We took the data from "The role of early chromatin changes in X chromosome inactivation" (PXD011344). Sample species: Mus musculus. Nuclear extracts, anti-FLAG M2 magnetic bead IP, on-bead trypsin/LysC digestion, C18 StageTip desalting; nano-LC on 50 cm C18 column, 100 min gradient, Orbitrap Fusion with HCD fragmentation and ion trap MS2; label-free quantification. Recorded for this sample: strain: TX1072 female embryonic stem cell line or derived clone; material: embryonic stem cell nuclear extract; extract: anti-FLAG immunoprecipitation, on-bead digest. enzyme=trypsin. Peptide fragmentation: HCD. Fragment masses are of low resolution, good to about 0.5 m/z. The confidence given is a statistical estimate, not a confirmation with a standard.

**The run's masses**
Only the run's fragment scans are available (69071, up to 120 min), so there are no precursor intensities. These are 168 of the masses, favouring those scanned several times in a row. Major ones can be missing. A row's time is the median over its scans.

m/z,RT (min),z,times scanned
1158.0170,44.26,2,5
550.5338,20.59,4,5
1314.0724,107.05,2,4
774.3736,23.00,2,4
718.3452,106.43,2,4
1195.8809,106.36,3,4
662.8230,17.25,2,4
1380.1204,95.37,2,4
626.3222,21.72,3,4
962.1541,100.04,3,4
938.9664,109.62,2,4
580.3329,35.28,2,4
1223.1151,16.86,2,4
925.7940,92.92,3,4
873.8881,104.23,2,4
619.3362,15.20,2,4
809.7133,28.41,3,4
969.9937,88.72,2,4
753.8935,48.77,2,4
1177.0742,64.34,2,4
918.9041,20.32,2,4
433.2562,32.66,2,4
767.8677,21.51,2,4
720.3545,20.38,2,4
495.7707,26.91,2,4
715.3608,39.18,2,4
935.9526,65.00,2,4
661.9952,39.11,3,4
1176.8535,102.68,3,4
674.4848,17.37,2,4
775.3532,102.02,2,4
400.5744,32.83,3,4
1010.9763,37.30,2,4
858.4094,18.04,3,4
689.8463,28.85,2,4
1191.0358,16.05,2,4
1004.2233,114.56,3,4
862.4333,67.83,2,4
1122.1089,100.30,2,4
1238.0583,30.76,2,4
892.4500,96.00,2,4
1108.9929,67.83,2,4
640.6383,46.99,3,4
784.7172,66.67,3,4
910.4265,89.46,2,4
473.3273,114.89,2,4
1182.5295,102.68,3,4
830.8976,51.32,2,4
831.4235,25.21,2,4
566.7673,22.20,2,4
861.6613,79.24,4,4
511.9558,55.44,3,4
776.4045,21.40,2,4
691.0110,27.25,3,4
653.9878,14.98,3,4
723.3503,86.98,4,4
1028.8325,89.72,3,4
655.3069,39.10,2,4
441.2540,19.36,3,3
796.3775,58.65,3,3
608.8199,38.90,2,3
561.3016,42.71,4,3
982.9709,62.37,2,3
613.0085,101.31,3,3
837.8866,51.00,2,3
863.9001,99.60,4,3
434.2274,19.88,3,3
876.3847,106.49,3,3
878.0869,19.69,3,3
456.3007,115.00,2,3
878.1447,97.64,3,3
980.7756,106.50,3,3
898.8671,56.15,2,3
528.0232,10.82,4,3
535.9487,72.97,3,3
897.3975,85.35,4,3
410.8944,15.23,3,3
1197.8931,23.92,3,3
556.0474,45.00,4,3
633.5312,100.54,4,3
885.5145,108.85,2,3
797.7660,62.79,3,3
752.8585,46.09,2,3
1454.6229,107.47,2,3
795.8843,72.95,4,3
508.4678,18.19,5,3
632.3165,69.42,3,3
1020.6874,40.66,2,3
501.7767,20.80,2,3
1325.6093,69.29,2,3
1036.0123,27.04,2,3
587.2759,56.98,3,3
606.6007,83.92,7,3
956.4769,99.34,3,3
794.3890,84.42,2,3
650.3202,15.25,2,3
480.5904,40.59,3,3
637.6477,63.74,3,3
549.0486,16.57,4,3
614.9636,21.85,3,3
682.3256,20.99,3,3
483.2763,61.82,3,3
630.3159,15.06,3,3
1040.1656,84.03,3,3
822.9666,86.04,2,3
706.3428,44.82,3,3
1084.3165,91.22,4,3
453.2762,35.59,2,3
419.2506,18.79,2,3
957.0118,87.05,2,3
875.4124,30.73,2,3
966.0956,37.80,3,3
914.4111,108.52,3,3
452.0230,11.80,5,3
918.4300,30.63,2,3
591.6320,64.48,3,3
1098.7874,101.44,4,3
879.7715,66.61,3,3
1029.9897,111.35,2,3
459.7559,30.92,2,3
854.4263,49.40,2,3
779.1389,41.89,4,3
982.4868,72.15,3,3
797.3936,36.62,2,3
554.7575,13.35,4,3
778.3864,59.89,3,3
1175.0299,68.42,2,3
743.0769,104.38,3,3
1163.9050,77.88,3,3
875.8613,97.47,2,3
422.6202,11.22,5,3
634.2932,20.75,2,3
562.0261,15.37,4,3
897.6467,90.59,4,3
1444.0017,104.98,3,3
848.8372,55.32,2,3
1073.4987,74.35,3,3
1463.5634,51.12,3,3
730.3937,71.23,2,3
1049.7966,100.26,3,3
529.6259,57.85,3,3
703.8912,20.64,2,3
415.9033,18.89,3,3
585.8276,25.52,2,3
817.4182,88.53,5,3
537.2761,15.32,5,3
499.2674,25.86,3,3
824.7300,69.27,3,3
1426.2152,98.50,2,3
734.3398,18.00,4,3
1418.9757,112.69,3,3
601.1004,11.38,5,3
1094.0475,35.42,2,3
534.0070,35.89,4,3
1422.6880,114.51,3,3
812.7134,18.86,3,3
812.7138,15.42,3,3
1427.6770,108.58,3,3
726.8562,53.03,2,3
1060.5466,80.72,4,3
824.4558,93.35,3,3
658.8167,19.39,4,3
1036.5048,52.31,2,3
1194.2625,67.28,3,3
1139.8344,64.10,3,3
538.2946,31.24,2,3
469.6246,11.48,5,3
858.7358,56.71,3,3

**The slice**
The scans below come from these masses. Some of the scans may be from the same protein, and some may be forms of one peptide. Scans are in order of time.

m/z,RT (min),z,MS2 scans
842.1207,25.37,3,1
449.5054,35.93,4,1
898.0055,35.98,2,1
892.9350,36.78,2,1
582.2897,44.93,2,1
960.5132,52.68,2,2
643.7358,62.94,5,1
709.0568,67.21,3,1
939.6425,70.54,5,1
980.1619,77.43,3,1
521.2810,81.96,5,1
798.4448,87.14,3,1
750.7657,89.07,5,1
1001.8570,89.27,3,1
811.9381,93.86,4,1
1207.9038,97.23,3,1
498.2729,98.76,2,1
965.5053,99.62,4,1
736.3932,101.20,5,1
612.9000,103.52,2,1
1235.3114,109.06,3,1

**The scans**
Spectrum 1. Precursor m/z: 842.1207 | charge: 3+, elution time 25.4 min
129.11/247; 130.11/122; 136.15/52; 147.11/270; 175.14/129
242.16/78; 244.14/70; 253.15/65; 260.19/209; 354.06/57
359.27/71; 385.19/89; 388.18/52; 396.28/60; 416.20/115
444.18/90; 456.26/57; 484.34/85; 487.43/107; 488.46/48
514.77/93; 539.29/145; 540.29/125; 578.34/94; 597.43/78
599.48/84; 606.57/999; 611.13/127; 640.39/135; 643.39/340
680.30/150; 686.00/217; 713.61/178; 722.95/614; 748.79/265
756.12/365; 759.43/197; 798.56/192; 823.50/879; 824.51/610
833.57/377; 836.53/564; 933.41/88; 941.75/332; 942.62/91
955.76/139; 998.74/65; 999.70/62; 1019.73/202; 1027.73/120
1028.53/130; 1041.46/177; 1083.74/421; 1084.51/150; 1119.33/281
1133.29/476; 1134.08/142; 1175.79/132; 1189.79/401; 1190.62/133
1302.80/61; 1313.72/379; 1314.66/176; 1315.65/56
First choice: LREEDQKEIGDLRAQQQQVLK
ID confidence: near certain, 99%
Assigned peaks: 129.11 [y1-H2O], 147.11 [y1], 244.14 [y4++], 253.15 [b2-NH3], 260.19 [y2], 359.27 [y3], 487.43 [y4], 514.77 [b8++], 606.57 [y10++], 643.39 [b5], 680.30 [b17+++], 722.95 [b18+++], 748.79 [y13++], 756.12 [b19+++], 836.53 [precursor-H2O+++], 941.75 [y16++], 955.76 [b16++], 1019.73 [b17++], 1028.53 [b8], 1083.74 [b18++], 1119.33 [y19-H2O++], 1133.29 [b19++], 1189.79 [b20++], 1313.72 [b11], 1314.66 [b11 iso1]

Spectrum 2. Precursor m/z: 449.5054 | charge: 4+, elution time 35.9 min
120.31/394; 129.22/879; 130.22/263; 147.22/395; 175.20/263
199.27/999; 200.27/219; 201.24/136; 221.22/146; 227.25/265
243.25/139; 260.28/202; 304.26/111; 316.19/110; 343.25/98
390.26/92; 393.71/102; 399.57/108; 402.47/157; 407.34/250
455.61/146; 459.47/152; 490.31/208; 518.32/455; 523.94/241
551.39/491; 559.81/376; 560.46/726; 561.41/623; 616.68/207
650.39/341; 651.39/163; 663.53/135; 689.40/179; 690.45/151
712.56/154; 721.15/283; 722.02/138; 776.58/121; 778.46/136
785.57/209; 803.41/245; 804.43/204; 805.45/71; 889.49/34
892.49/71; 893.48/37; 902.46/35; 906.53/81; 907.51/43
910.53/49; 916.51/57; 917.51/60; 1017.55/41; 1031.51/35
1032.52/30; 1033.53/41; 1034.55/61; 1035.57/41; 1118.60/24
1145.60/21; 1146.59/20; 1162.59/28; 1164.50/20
First choice: LIKDYQQKEIEFLK
ID confidence: near certain, 99%
Assigned peaks: 120.31 [F immonium], 129.22 [y1-H2O], 147.22 [y1], 199.27 [a2], 227.25 [b2], 243.25 [y2-NH3], 260.28 [y2], 407.34 [y3], 523.94 [y12+++], 663.53 [y10++], 721.15 [y11++], 778.46 [y6], 889.49 [b7], 906.53 [y7], 907.51 [y7 iso1], 1017.55 [b8], 1034.55 [y8], 1035.57 [y8 iso1], 1145.60 [y9-NH3], 1162.59 [y9]

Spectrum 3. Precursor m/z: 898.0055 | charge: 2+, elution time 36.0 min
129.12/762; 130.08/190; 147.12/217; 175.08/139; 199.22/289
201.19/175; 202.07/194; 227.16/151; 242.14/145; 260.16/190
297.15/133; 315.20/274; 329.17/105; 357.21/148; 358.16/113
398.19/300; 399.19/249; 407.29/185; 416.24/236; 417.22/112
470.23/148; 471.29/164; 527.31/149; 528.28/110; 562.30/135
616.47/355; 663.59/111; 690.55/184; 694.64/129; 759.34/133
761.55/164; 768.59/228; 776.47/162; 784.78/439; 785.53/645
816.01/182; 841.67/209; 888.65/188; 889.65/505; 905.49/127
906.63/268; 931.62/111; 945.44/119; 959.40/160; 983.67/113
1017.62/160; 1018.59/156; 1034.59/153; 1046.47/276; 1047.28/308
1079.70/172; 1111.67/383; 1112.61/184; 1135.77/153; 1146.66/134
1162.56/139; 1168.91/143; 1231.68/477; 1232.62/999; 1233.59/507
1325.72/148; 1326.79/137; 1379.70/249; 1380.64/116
Same neutral mass as scan 2, at another charge and at about the same time. Recurring here: scan 2's b8, y1, y2, y3, y7, y8, y9 and y10++.
First choice: LIKDYQQKEIEFLK
ID confidence: near certain, 99%
Assigned peaks: 129.12 [y1-H2O], 147.12 [y1], 199.22 [a2], 227.16 [b2], 242.14 [y2-H2O], 260.16 [y2], 407.29 [y3], 470.23 [b4], 616.47 [b5-NH3], 663.59 [y10++], 761.55 [b6], 768.59 [b12++], 784.78 [y12++], 841.67 [y13++], 906.63 [y7], 1017.62 [b8], 1034.59 [y8], 1146.66 [b9], 1162.56 [y9], 1325.72 [y10], 1326.79 [y10 iso1]

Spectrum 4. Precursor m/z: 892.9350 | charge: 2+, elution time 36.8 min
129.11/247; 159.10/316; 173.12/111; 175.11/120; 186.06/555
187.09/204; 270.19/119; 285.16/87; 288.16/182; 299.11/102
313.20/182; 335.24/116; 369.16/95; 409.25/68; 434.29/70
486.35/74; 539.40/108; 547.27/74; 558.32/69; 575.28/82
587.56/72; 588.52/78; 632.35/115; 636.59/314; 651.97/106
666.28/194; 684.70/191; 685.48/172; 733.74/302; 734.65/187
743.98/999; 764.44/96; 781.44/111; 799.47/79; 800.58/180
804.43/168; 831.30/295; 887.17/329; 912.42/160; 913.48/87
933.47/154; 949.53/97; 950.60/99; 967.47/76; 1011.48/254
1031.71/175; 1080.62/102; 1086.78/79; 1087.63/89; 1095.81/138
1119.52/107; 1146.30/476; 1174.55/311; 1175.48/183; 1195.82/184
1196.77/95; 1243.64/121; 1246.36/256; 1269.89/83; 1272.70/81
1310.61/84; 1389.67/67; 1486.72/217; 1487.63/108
First choice: GQIPSKYVMDQEFSR
ID confidence: near certain, 99%
Assigned peaks: 175.11 [y1], 186.06 [b2], 299.11 [b3], 409.25 [y3], 651.97 [y10++], 666.28 [y5], 743.98 [y12++], 781.44 [y6], 800.58 [y13++], 912.42 [y7], 913.48 [y7 iso1], 1011.48 [y8], 1119.52 [b10], 1174.55 [y9], 1175.48 [y9 iso1], 1389.67 [y11], 1486.72 [y12], 1487.63 [y12 iso1]

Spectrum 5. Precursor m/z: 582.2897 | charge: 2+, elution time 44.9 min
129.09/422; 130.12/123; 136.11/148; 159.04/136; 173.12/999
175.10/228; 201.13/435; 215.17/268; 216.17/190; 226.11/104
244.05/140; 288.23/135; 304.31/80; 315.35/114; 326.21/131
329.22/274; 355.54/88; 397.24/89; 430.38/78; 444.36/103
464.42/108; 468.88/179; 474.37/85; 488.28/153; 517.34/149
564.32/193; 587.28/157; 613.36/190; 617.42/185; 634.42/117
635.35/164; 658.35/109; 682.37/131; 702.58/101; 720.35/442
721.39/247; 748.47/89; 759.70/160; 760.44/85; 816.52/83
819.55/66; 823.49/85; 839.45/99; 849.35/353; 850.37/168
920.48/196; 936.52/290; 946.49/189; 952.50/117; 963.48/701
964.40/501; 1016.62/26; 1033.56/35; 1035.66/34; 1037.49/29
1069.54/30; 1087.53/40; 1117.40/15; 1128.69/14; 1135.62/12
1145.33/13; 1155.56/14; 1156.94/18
First choice: SLNECESLLR
ID confidence: near certain, 99%
Assigned peaks: 173.12 [a2], 175.10 [y1], 201.13 [b2], 288.23 [y2], 488.28 [y4], 617.42 [y5], 720.35 [y6], 721.39 [y6 iso1], 849.35 [y7], 850.37 [y7 iso1], 963.48 [y8], 964.40 [y8 iso1]

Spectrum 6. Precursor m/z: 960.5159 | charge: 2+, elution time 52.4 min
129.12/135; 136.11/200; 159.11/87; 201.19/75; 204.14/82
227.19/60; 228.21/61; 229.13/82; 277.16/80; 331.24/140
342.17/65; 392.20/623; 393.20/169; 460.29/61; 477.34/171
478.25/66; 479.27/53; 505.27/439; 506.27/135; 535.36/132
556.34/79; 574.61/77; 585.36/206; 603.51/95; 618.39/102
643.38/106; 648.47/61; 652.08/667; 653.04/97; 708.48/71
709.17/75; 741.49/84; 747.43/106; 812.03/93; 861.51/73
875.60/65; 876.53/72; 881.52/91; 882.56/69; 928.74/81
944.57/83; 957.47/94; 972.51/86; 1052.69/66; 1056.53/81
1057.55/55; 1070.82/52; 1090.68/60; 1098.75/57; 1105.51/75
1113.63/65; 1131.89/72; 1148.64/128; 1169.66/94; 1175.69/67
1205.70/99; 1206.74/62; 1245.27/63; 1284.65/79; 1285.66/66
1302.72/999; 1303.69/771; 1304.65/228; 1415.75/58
First choice: IDYLLPGPGLTHSPQPSK
ID confidence: near certain, 99%
Assigned peaks: 129.12 [y1-H2O], 136.11 [Y immonium], 201.19 [a2], 229.13 [b2], 331.24 [y3], 392.20 [b3], 393.20 [b3 iso1], 477.34 [a4], 505.27 [b4], 506.27 [b4 iso1], 556.34 [y5], 603.51 [y12++], 618.39 [b5], 643.38 [y6], 652.08 [y13++], 708.48 [y14++], 881.52 [y8], 1148.64 [y11], 1205.70 [y12], 1206.74 [y12 iso1], 1284.65 [y13-H2O], 1302.72 [y13], 1303.69 [y13 iso1], 1415.75 [y14]

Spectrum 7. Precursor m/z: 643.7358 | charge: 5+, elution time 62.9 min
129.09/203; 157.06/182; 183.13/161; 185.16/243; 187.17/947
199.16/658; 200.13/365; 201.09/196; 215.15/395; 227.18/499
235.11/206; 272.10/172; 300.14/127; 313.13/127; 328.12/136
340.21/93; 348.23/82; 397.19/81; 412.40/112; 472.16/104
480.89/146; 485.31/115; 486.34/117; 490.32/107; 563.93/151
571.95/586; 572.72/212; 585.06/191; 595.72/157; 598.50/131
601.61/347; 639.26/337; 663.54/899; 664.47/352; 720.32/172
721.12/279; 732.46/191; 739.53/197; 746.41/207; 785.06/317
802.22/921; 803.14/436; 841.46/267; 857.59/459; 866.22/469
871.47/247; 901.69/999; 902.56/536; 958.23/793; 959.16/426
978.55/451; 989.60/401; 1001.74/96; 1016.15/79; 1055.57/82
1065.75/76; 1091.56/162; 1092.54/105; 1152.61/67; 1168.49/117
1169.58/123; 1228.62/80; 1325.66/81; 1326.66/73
First choice: LIIGQQCDTITILAQ[+0.9840]YNPHIHQLNSHSR
ID confidence: long shot, 35%
Competing matches: LIIGQQCDTITILAQYN[+0.9840]PHIHQLNSHSR (long shot, 30%); LIIGQ[+0.9840]QCDTITILAQYNPHIHQLNSHSR (long shot, 10%); LIIGQQ[+0.9840]CDTITILAQYNPHIHQLNSHSR (long shot, 10%); something else (long shot, 15%)
Assigned peaks, assuming the first: 157.06 [y1-H2O], 199.16 [a2], 227.18 [b2], 340.21 [b3], 397.19 [b4], 486.34 [y4], 601.61 [y15+++], 663.54 [y11++], 720.32 [y12++], 739.53 [b7-NH3], 802.22 [y13++], 841.46 [y7], 866.22 [y14++], 871.47 [b8], 901.69 [y15++], 958.23 [y16++], 978.55 [y8], 1065.75 [y18++], 1091.56 [y9], 1092.54 [y9 iso1], 1168.49 [b11-H2O], 1169.58 [b11-NH3], 1228.62 [y10], 1325.66 [y11], 1326.66 [y11 iso1]

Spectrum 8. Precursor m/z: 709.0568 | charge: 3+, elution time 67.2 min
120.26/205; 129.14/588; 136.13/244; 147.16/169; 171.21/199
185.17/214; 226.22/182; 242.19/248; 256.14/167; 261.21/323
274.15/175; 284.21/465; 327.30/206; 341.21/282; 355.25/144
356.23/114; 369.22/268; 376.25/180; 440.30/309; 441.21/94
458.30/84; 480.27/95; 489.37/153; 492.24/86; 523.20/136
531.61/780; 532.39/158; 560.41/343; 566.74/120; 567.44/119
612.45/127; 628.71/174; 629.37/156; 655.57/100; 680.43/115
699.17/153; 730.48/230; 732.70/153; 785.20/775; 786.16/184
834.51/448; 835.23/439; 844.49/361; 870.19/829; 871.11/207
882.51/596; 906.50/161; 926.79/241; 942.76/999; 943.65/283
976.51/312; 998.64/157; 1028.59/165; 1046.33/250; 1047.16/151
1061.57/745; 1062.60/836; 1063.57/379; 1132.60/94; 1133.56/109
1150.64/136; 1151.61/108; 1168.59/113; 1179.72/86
First choice: EGSLAVGDRIVAINGIALDNK
ID confidence: near certain, 99%
Assigned peaks: 129.14 [y1-H2O], 147.16 [y1], 256.14 [b3-H2O], 261.21 [y2], 274.15 [b3], 369.22 [b4-H2O], 376.25 [y3], 440.30 [b5-H2O], 441.21 [b5-H2O iso1], 458.30 [b5], 489.37 [y4], 560.41 [y5], 699.17 [y13++], 730.48 [y7], 785.20 [y15++], 834.51 [y16++], 844.49 [y8], 870.19 [y17++], 926.79 [y18++], 998.64 [b10 or y20++], 1028.59 [y10], 1150.64 [b12-H2O], 1151.61 [b12-H2O iso1], 1168.59 [b12]

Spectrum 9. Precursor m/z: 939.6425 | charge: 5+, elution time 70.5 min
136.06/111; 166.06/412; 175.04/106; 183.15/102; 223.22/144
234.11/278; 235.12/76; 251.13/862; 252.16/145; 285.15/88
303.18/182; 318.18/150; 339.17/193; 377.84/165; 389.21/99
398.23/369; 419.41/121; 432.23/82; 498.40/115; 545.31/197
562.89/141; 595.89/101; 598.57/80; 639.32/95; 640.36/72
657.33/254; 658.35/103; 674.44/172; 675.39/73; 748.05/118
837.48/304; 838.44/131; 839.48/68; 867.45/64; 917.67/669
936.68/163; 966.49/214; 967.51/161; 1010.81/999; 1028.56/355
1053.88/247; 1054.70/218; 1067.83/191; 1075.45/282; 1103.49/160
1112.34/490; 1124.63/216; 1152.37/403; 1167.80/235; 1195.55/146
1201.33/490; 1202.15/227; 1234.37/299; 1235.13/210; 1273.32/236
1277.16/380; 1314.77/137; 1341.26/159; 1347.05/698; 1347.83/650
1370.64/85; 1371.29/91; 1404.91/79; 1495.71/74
First choice: IHFSTAPIQVFSTYSNEDYDRRNEDVDPMAASAEYELEKR
ID confidence: near certain, 99%
Assigned peaks: 136.06 [Y immonium], 175.04 [y1], 223.22 [a2], 234.11 [b2-NH3 or b4-H2O++], 251.13 [b2], 303.18 [y2], 377.84 [b7++], 398.23 [b3], 419.41 [y6++], 432.23 [y3], 498.40 [b9++], 545.31 [y4], 562.89 [y9++], 598.57 [y10++], 639.32 [b6-H2O], 657.33 [b6], 658.35 [b6 iso1], 674.44 [y5], 675.39 [y5 iso1], 748.05 [y13++], 837.48 [y6], 838.44 [y6 iso1], 867.45 [b8], 966.49 [y7], 967.51 [y7 iso1], 1067.83 [b27+++], 1112.34 [y19++], 1124.63 [y9], 1195.55 [y10], 1201.33 [y30+++], 1314.77 [b22++], 1347.05 [y34+++], 1370.64 [y35+++]

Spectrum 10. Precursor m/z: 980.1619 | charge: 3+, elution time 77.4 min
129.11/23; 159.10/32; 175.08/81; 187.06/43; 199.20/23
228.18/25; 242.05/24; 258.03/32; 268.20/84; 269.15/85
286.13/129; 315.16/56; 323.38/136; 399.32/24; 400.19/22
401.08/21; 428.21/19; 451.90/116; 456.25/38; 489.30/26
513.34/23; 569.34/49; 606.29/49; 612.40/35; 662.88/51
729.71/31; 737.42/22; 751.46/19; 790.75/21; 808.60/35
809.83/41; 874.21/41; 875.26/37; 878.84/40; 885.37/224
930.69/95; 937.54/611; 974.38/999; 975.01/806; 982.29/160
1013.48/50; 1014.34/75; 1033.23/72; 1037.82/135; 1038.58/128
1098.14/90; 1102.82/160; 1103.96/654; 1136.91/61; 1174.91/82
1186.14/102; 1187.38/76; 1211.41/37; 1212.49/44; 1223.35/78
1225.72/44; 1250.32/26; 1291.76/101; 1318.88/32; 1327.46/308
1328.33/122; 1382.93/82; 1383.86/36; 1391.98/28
First choice: ERPGEQSEVAQLIQQTLEQERWQR
ID confidence: near certain, 99%
Assigned peaks: 159.10 [W immonium], 175.08 [y1], 258.03 [a2], 268.20 [b2-H2O], 269.15 [b2-NH3], 286.13 [b2], 323.38 [y4++], 451.90 [y6++], 489.30 [y3], 569.34 [b5], 606.29 [b11++], 662.88 [b12++], 937.54 [y23+++], 974.38 [precursor-H2O+++], 1211.41 [b11], 1225.72 [b21++], 1250.32 [y20++], 1327.46 [y22++], 1382.93 [b23++]

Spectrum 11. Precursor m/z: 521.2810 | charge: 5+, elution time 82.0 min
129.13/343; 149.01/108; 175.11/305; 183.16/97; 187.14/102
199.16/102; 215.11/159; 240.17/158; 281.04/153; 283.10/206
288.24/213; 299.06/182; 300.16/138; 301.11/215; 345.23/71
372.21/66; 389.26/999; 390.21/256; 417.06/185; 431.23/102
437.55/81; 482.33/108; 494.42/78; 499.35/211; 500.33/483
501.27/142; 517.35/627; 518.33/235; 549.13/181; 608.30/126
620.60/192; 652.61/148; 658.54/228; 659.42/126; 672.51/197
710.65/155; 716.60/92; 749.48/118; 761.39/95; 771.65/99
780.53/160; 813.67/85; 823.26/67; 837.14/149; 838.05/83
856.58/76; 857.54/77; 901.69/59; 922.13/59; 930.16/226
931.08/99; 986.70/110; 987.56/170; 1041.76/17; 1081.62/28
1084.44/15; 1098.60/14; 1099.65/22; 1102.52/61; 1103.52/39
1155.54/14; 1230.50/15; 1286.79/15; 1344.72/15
First choice: KEEMDKLLDKISELEGNLQTLR
ID confidence: near certain, 99%
Assigned peaks: 175.11 [y1], 240.17 [b2-H2O], 288.24 [y2], 372.21 [y3-NH3], 389.26 [y3], 390.21 [y3 iso1], 494.42 [b8++], 499.35 [y4-H2O], 500.33 [y4-NH3 or b4-H2O], 517.35 [y4], 620.60 [b16+++], 658.54 [b17+++], 672.51 [b11++], 761.39 [b6], 771.65 [b13-H2O++], 780.53 [b13++], 837.14 [b14++], 857.54 [b7-NH3], 901.69 [b15++], 930.16 [b16++], 987.56 [b8], 1099.65 [y19-H2O++], 1102.52 [b9], 1103.52 [b9 iso1]

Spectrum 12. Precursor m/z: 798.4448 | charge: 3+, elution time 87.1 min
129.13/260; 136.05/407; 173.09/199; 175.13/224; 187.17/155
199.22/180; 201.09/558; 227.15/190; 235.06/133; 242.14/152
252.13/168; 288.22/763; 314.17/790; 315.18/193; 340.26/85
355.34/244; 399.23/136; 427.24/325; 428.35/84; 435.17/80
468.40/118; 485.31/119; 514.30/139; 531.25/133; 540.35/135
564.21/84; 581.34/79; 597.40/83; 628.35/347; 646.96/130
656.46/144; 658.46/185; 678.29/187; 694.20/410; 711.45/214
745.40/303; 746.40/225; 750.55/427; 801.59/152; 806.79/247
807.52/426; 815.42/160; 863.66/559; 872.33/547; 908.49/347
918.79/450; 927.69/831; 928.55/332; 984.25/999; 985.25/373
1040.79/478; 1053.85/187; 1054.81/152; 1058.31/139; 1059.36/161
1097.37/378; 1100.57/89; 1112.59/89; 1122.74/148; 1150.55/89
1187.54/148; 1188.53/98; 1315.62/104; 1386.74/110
First choice: AELLLQLLLAKEQDHFQDLR
ID confidence: near certain, 99%
Assigned peaks: 173.09 [a2], 175.13 [y1], 201.09 [b2], 288.22 [y2], 314.17 [b3], 399.23 [a4], 427.24 [b4], 428.35 [b4 iso1], 514.30 [y4-NH3], 531.25 [y4], 540.35 [b5], 656.46 [y16+++], 658.46 [y10++], 678.29 [y5], 694.20 [y11++ or y17+++], 750.55 [y12++], 806.79 [y13++], 815.42 [y6], 863.66 [y14++], 927.69 [y15++], 984.25 [y16++], 1040.79 [y17++], 1053.85 [b18++], 1097.37 [y18++], 1187.54 [y9], 1188.53 [y9 iso1], 1315.62 [y10], 1386.74 [y11]

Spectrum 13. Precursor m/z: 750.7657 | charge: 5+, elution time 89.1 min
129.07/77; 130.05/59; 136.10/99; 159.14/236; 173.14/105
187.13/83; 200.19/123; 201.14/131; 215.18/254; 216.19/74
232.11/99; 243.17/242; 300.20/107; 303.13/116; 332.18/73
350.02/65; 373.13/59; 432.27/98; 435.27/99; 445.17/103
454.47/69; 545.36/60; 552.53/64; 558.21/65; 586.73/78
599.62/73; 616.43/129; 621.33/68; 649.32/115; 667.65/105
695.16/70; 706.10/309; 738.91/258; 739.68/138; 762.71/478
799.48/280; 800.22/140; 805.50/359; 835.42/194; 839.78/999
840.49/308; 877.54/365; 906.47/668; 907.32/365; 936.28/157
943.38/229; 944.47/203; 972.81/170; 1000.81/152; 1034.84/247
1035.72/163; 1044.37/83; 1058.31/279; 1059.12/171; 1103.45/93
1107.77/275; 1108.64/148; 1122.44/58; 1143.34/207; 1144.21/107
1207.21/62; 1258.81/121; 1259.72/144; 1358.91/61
First choice: LEGYWGEAQSLCQAVDEHLRETQAQYQALERK
ID confidence: near certain, 99%
Assigned peaks: 129.07 [y1-H2O], 136.10 [Y immonium], 159.14 [W immonium], 215.18 [a2], 243.17 [b2], 300.20 [b3], 303.13 [y2], 373.13 [y6++], 432.27 [y3], 435.27 [a4], 445.17 [b4-H2O], 454.47 [y7++], 545.36 [y4], 616.43 [y5], 621.33 [a5], 649.32 [b5], 667.65 [y16+++], 706.10 [y17+++ or b6], 738.91 [y18+++], 762.71 [y19+++ or b20+++], 805.50 [y20+++], 835.42 [b7], 839.78 [y21+++ or b22+++], 877.54 [y22+++], 906.47 [b8], 907.32 [b8 iso1], 936.28 [y15++], 972.81 [y25+++], 1000.81 [y16++], 1034.84 [y27+++], 1058.31 [y17++], 1103.45 [b10-H2O], 1107.77 [y18++], 1143.34 [y19++], 1207.21 [y20++], 1258.81 [b22++ or y21++], 1358.91 [y23++]

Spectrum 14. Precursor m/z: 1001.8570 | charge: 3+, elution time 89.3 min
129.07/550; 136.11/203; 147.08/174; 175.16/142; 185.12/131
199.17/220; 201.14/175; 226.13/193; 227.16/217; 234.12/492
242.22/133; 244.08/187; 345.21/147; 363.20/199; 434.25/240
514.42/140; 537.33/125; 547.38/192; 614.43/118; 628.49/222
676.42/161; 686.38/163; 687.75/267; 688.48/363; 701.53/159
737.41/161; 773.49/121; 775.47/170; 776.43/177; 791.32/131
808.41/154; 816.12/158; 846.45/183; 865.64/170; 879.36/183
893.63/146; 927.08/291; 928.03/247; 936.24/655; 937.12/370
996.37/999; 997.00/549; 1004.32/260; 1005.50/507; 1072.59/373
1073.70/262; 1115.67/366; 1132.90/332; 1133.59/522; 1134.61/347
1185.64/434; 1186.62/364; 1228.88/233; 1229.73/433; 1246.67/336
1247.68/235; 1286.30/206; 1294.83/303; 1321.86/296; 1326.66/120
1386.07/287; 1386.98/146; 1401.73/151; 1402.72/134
First choice: LIMSERDQVISELDKLQTEVELAESK
ID confidence: near certain, 99%
Assigned peaks: 129.07 [y1-H2O], 147.08 [y1], 199.17 [a2], 227.16 [b2], 234.12 [y2], 345.21 [y3-H2O], 363.20 [y3], 434.25 [y4], 547.38 [y5], 676.42 [y6], 701.53 [b12++], 775.47 [y7], 879.36 [b15++], 936.24 [b16++], 1005.50 [y9], 1072.59 [b9], 1073.70 [b9 iso1], 1133.59 [y10], 1134.61 [y10 iso1], 1185.64 [b10], 1186.62 [b10 iso1], 1246.67 [y11], 1247.68 [y11 iso1], 1386.07 [b24++], 1401.73 [b12], 1402.72 [b12 iso1]

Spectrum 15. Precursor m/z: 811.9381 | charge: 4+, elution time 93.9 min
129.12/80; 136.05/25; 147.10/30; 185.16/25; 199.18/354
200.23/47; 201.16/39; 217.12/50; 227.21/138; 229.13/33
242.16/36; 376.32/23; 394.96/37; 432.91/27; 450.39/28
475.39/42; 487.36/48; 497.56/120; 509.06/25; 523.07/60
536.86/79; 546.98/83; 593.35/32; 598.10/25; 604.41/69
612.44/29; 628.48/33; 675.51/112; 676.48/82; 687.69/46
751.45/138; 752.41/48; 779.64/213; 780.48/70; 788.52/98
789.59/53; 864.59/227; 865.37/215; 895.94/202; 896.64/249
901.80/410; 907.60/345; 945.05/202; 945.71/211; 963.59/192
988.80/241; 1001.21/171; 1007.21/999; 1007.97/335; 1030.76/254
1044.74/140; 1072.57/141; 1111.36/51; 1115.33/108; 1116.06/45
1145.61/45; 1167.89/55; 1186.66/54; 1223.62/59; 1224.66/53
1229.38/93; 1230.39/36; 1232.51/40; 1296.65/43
Compared with scan 14, the neutral mass is about 241.17 Da heavier. The peaks in common include scan 14's b2, b9 and y1. Moved by the same mass: scan 14's y2 to 475.39 (y4 here), y3 to 604.41 (y5 here), y4 to 675.51 (y6 here), y5 to 788.52 (y7 here).
First choice: LIMSERDQVISELDKLQTEVELAESKLK
ID confidence: near certain, 99%
Assigned peaks: 129.12 [y1-H2O], 147.10 [y1], 199.18 [a2], 227.21 [b2], 242.16 [y2-H2O], 394.96 [y7++], 475.39 [y4], 487.36 [b8++], 509.06 [y9++], 536.86 [b9++], 593.35 [b10++], 604.41 [y5], 675.51 [y6], 788.52 [y7], 789.59 [y7 iso1], 963.59 [y25+++], 1007.21 [y26+++], 1030.76 [y18++], 1044.74 [y27+++], 1072.57 [b9], 1115.33 [b19++], 1145.61 [y10], 1229.38 [b21++]

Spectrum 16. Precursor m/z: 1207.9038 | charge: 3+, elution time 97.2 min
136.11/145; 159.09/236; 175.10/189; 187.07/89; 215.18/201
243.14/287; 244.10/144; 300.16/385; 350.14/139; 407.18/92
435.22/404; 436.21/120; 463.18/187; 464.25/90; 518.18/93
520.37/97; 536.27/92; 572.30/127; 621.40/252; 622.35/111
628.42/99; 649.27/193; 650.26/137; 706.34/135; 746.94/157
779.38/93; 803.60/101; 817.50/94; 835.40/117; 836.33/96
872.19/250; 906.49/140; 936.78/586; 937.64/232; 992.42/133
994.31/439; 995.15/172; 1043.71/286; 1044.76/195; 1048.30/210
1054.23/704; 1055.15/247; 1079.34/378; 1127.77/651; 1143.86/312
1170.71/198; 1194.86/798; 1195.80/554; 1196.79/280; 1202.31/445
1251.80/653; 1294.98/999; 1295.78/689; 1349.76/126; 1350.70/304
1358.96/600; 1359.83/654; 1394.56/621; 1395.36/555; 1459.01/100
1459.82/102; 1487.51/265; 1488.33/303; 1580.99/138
Against scan 13, the neutral mass is about 128.10 Da lighter. Recurring here: that scan's b2, b3, b5, b7 and b8. Shifted by that mass, divided by the ion's charge: that scan's y2 to 175.10 (y1 here), y15++ to 872.19 (y14++ here), y16++ to 936.78 (y15++ here), y17++ to 994.31 (y16++ here), y18++ to 1043.71 (y17++ here).
First choice: LEGYWGEAQSLCQAVDEHLRETQAQYQALER
ID confidence: near certain, 99%
Assigned peaks: 136.11 [Y immonium], 159.09 [W immonium], 175.10 [y1], 215.18 [a2], 243.14 [b2], 300.16 [b3], 463.18 [b4], 649.27 [b5], 706.34 [b6], 746.94 [y12++], 779.38 [y6], 803.60 [y13++], 817.50 [b7-H2O], 835.40 [b7], 872.19 [y14++], 906.49 [b8], 936.78 [y15++], 994.31 [y16++], 1043.71 [y17++], 1054.23 [y27+++], 1079.34 [y18++], 1143.86 [b20++], 1194.86 [y20++], 1202.31 [precursor-H2O+++], 1294.98 [y22++], 1358.96 [y23++], 1394.56 [y24++], 1459.01 [y25++], 1487.51 [y26++]

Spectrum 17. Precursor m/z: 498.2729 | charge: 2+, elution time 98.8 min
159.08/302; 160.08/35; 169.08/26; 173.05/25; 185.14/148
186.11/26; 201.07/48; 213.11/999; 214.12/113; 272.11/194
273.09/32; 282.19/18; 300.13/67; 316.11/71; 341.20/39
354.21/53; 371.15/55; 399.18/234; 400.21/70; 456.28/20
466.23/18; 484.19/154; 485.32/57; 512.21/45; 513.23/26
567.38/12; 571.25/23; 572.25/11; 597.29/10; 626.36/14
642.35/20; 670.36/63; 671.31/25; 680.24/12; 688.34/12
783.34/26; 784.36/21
First choice: VLWIPACPP
ID confidence: near certain, 99%
Assigned peaks: 159.08 [W immonium], 185.14 [a2], 213.11 [y2 or b2], 316.11 [y3], 371.15 [a3], 399.18 [b3], 400.21 [b3 iso1], 484.19 [y5], 485.32 [y5 iso1], 512.21 [b4]

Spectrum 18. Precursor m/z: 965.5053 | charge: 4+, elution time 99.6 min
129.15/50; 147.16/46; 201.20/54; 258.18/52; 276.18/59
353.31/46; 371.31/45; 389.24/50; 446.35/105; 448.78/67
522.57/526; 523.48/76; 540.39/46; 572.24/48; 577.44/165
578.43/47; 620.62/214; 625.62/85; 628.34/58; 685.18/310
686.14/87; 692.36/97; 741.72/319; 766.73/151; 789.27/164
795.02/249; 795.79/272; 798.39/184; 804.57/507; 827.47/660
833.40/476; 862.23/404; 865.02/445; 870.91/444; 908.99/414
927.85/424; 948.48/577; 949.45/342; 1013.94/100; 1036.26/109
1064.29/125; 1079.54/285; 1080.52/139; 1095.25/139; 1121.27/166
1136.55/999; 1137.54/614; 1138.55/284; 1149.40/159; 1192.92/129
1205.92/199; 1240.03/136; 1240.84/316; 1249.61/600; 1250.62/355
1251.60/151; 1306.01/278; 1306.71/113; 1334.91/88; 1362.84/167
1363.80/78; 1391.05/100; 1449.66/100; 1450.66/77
First choice: RVERLELFPVELEKDSEGLGISIIGMGAGADMGLEK
ID confidence: near certain, 99%
Assigned peaks: 147.16 [y1], 258.18 [y2-H2O], 276.18 [y2], 371.31 [y3-H2O], 389.24 [y3], 446.35 [y4], 448.78 [b7++], 522.57 [b8++], 540.39 [y11++], 577.44 [y5], 578.43 [y5 iso1], 620.62 [b10++], 625.62 [y13++], 685.18 [b11++], 692.36 [y6], 741.72 [b12++], 766.73 [b20+++], 804.57 [b21+++], 833.40 [b22+++], 870.91 [b23+++], 927.85 [b25+++ or b15++], 948.48 [y10], 949.45 [y10 iso1], 1013.94 [b28+++], 1064.29 [b18++], 1079.54 [y11], 1080.52 [y11 iso1], 1095.25 [b31+++], 1136.55 [y12], 1137.54 [y12 iso1], 1149.40 [b20++], 1205.92 [b21++], 1249.61 [y13], 1250.62 [y13 iso1], 1306.01 [b23++], 1362.84 [y14], 1363.80 [y14 iso1], 1391.05 [b25++], 1449.66 [y15], 1450.66 [y15 iso1]

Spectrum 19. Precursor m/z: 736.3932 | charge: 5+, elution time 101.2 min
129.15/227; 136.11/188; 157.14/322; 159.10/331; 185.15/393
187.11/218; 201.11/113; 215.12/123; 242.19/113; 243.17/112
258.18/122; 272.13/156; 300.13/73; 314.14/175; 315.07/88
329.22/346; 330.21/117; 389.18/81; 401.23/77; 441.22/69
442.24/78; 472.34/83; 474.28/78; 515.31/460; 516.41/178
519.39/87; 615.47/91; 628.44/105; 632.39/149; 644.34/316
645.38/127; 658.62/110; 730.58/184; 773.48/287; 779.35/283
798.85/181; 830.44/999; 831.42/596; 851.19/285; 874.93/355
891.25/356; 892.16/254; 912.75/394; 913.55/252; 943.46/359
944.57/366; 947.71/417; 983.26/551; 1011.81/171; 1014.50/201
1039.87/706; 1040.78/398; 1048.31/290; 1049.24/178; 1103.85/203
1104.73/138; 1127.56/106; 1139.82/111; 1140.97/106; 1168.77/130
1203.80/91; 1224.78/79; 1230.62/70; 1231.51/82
First choice: LAELEGRQEELLRENLALKELCLALGEEWGPR
ID confidence: near certain, 99%
Assigned peaks: 157.14 [a2 or y1-H2O], 159.10 [W immonium], 185.15 [b2], 258.18 [y4++], 272.13 [y2], 314.14 [b3], 329.22 [y3], 472.34 [y8++], 515.31 [y4], 516.41 [y4 iso1], 644.34 [y5], 645.38 [y5 iso1], 773.48 [y6], 779.35 [b20+++], 830.44 [y7], 831.42 [y7 iso1], 851.19 [b22+++], 891.25 [b15++], 912.75 [b24+++], 943.46 [y8], 947.71 [b16++], 983.26 [b17++], 1014.50 [y9], 1039.87 [b18++], 1103.85 [b19++], 1127.56 [y10], 1224.78 [b21++], 1230.62 [y11]

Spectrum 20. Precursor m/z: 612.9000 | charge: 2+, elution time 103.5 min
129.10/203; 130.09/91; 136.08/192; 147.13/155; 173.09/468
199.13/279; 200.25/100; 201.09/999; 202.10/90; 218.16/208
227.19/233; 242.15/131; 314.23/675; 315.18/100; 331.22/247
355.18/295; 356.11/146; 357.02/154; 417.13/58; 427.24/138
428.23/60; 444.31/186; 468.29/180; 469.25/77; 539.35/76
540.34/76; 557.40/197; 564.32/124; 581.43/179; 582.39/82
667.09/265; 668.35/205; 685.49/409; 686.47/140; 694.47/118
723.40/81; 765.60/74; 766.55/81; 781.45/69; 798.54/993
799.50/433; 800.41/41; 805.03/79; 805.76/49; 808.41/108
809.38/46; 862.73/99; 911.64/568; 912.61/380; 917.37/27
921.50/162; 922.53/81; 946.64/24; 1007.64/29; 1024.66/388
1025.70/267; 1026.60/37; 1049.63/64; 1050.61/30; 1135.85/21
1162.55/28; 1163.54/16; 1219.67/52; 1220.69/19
Against scan 12, the neutral mass is about 1168.53 Da lighter. The peaks in common include that scan's b2, b3 and b4. Moved by the same mass: that scan's y10 to 147.13 (y1 here), y11 to 218.16 (y2 here).
First choice: AELLLQLLLAK
ID confidence: near certain, 99%
Assigned peaks: 129.10 [y1-H2O], 147.13 [y1], 173.09 [a2], 201.09 [b2], 218.16 [y2], 314.23 [b3], 331.22 [y3], 427.24 [b4], 444.31 [y4], 539.35 [y5-H2O], 557.40 [y5], 668.35 [b6], 685.49 [y6], 686.47 [y6 iso1], 781.45 [b7], 798.54 [y7], 799.50 [y7 iso1], 911.64 [y8], 912.61 [y8 iso1], 1024.66 [y9], 1025.70 [y9 iso1], 1135.85 [y10-H2O]

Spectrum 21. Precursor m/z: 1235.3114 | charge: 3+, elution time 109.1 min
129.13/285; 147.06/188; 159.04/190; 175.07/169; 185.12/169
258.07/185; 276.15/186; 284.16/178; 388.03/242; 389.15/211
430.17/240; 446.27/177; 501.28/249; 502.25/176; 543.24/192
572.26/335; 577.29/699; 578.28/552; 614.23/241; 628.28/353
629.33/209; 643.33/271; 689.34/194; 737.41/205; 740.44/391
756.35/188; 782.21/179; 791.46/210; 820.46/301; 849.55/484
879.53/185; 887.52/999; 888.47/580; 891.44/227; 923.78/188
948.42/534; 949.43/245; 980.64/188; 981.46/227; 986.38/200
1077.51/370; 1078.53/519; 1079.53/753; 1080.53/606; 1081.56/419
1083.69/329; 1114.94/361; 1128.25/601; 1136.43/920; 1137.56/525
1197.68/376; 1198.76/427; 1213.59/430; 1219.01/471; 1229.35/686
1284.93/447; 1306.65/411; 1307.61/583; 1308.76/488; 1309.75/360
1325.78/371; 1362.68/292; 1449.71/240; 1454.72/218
First choice: VERLELFPVELEKDSEGLGISIIGMGAGADMGLEK with an M+1 precursor
ID confidence: near certain, 99%
Assigned peaks: 129.13 [y1-H2O], 147.06 [y1], 258.07 [y2-H2O], 276.15 [y2], 446.27 [y4], 577.29 [y5], 740.44 [b6], 820.46 [y8], 849.55 [b14++], 887.52 [b7], 888.47 [b7 iso1], 891.44 [y9], 948.42 [y10], 949.43 [y10 iso1], 986.38 [b17++], 1079.53 [y11], 1080.53 [y11 iso1], 1083.69 [b9], 1136.43 [y12], 1137.56 [y12 iso1], 1229.35 [precursor-H2O+++], 1325.78 [b11], 1362.68 [y14], 1449.71 [y15], 1454.72 [b12]

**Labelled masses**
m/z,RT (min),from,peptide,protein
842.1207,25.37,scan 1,LREEDQKEIGDLRAQQQQVLK,Dlg5
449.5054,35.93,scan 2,LIKDYQQKEIEFLK,Ppp1r9b
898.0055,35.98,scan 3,LIKDYQQKEIEFLK,Ppp1r9b
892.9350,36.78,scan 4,GQIPSKYVMDQEFSR,Dlg5
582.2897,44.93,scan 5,SLNECESLLR,Dlg5
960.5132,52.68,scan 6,IDYLLPGPGLTHSPQPSK,Dlg5
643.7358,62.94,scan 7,LIIGQQCDTITILAQ[+0.9840]YNPHIHQLNSHSR (only a guess),"Dlg5, if the peptide is right"
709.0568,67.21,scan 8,EGSLAVGDRIVAINGIALDNK,Dlg5
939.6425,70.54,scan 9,IHFSTAPIQVFSTYSNEDYDRRNEDVDPMAASAEYELEKR,Ppp1r9b
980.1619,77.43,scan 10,ERPGEQSEVAQLIQQTLEQERWQR,Ppp1r9b
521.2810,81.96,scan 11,KEEMDKLLDKISELEGNLQTLR,Ppp1r9b
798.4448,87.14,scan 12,AELLLQLLLAKEQDHFQDLR,Dlg5
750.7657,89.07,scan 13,LEGYWGEAQSLCQAVDEHLRETQAQYQALERK,Ppp1r9b
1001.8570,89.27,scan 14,LIMSERDQVISELDKLQTEVELAESK,Dlg5
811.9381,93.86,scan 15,LIMSERDQVISELDKLQTEVELAESKLK,Dlg5
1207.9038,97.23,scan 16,LEGYWGEAQSLCQAVDEHLRETQAQYQALER,Ppp1r9b
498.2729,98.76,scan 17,VLWIPACPP,Dlg5
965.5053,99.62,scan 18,RVERLELFPVELEKDSEGLGISIIGMGAGADMGLEK,Ppp1r9b
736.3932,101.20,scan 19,LAELEGRQEELLRENLALKELCLALGEEWGPR,Ccdc85b
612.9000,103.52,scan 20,AELLLQLLLAK,Dlg5
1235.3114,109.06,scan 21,VERLELFPVELEKDSEGLGISIIGMGAGADMGLEK with an M+1 precursor,Ppp1r9b

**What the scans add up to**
- Scans 1, 4, 5, 6, 8, 12, 14, 15, 17 and 20: 10 peptides of Disks large homolog 5 (Dlg5, E9Q9R9). These scans cover residues 53-72, 271-291, 434-461, 752-782, 988-1005, 1652-1666 and 1913-1921 of its 1921 residues. Scan 7 may belong here too.
- Scans 2, 3, 9, 10, 11, 13, 16, 18 and 21: 8 peptides of Neurabin-2 (Ppp1r9b, Q6R891). These scans cover residues 449-523, 583-606, 723-754, 761-774 and 791-812 of its 817 residues.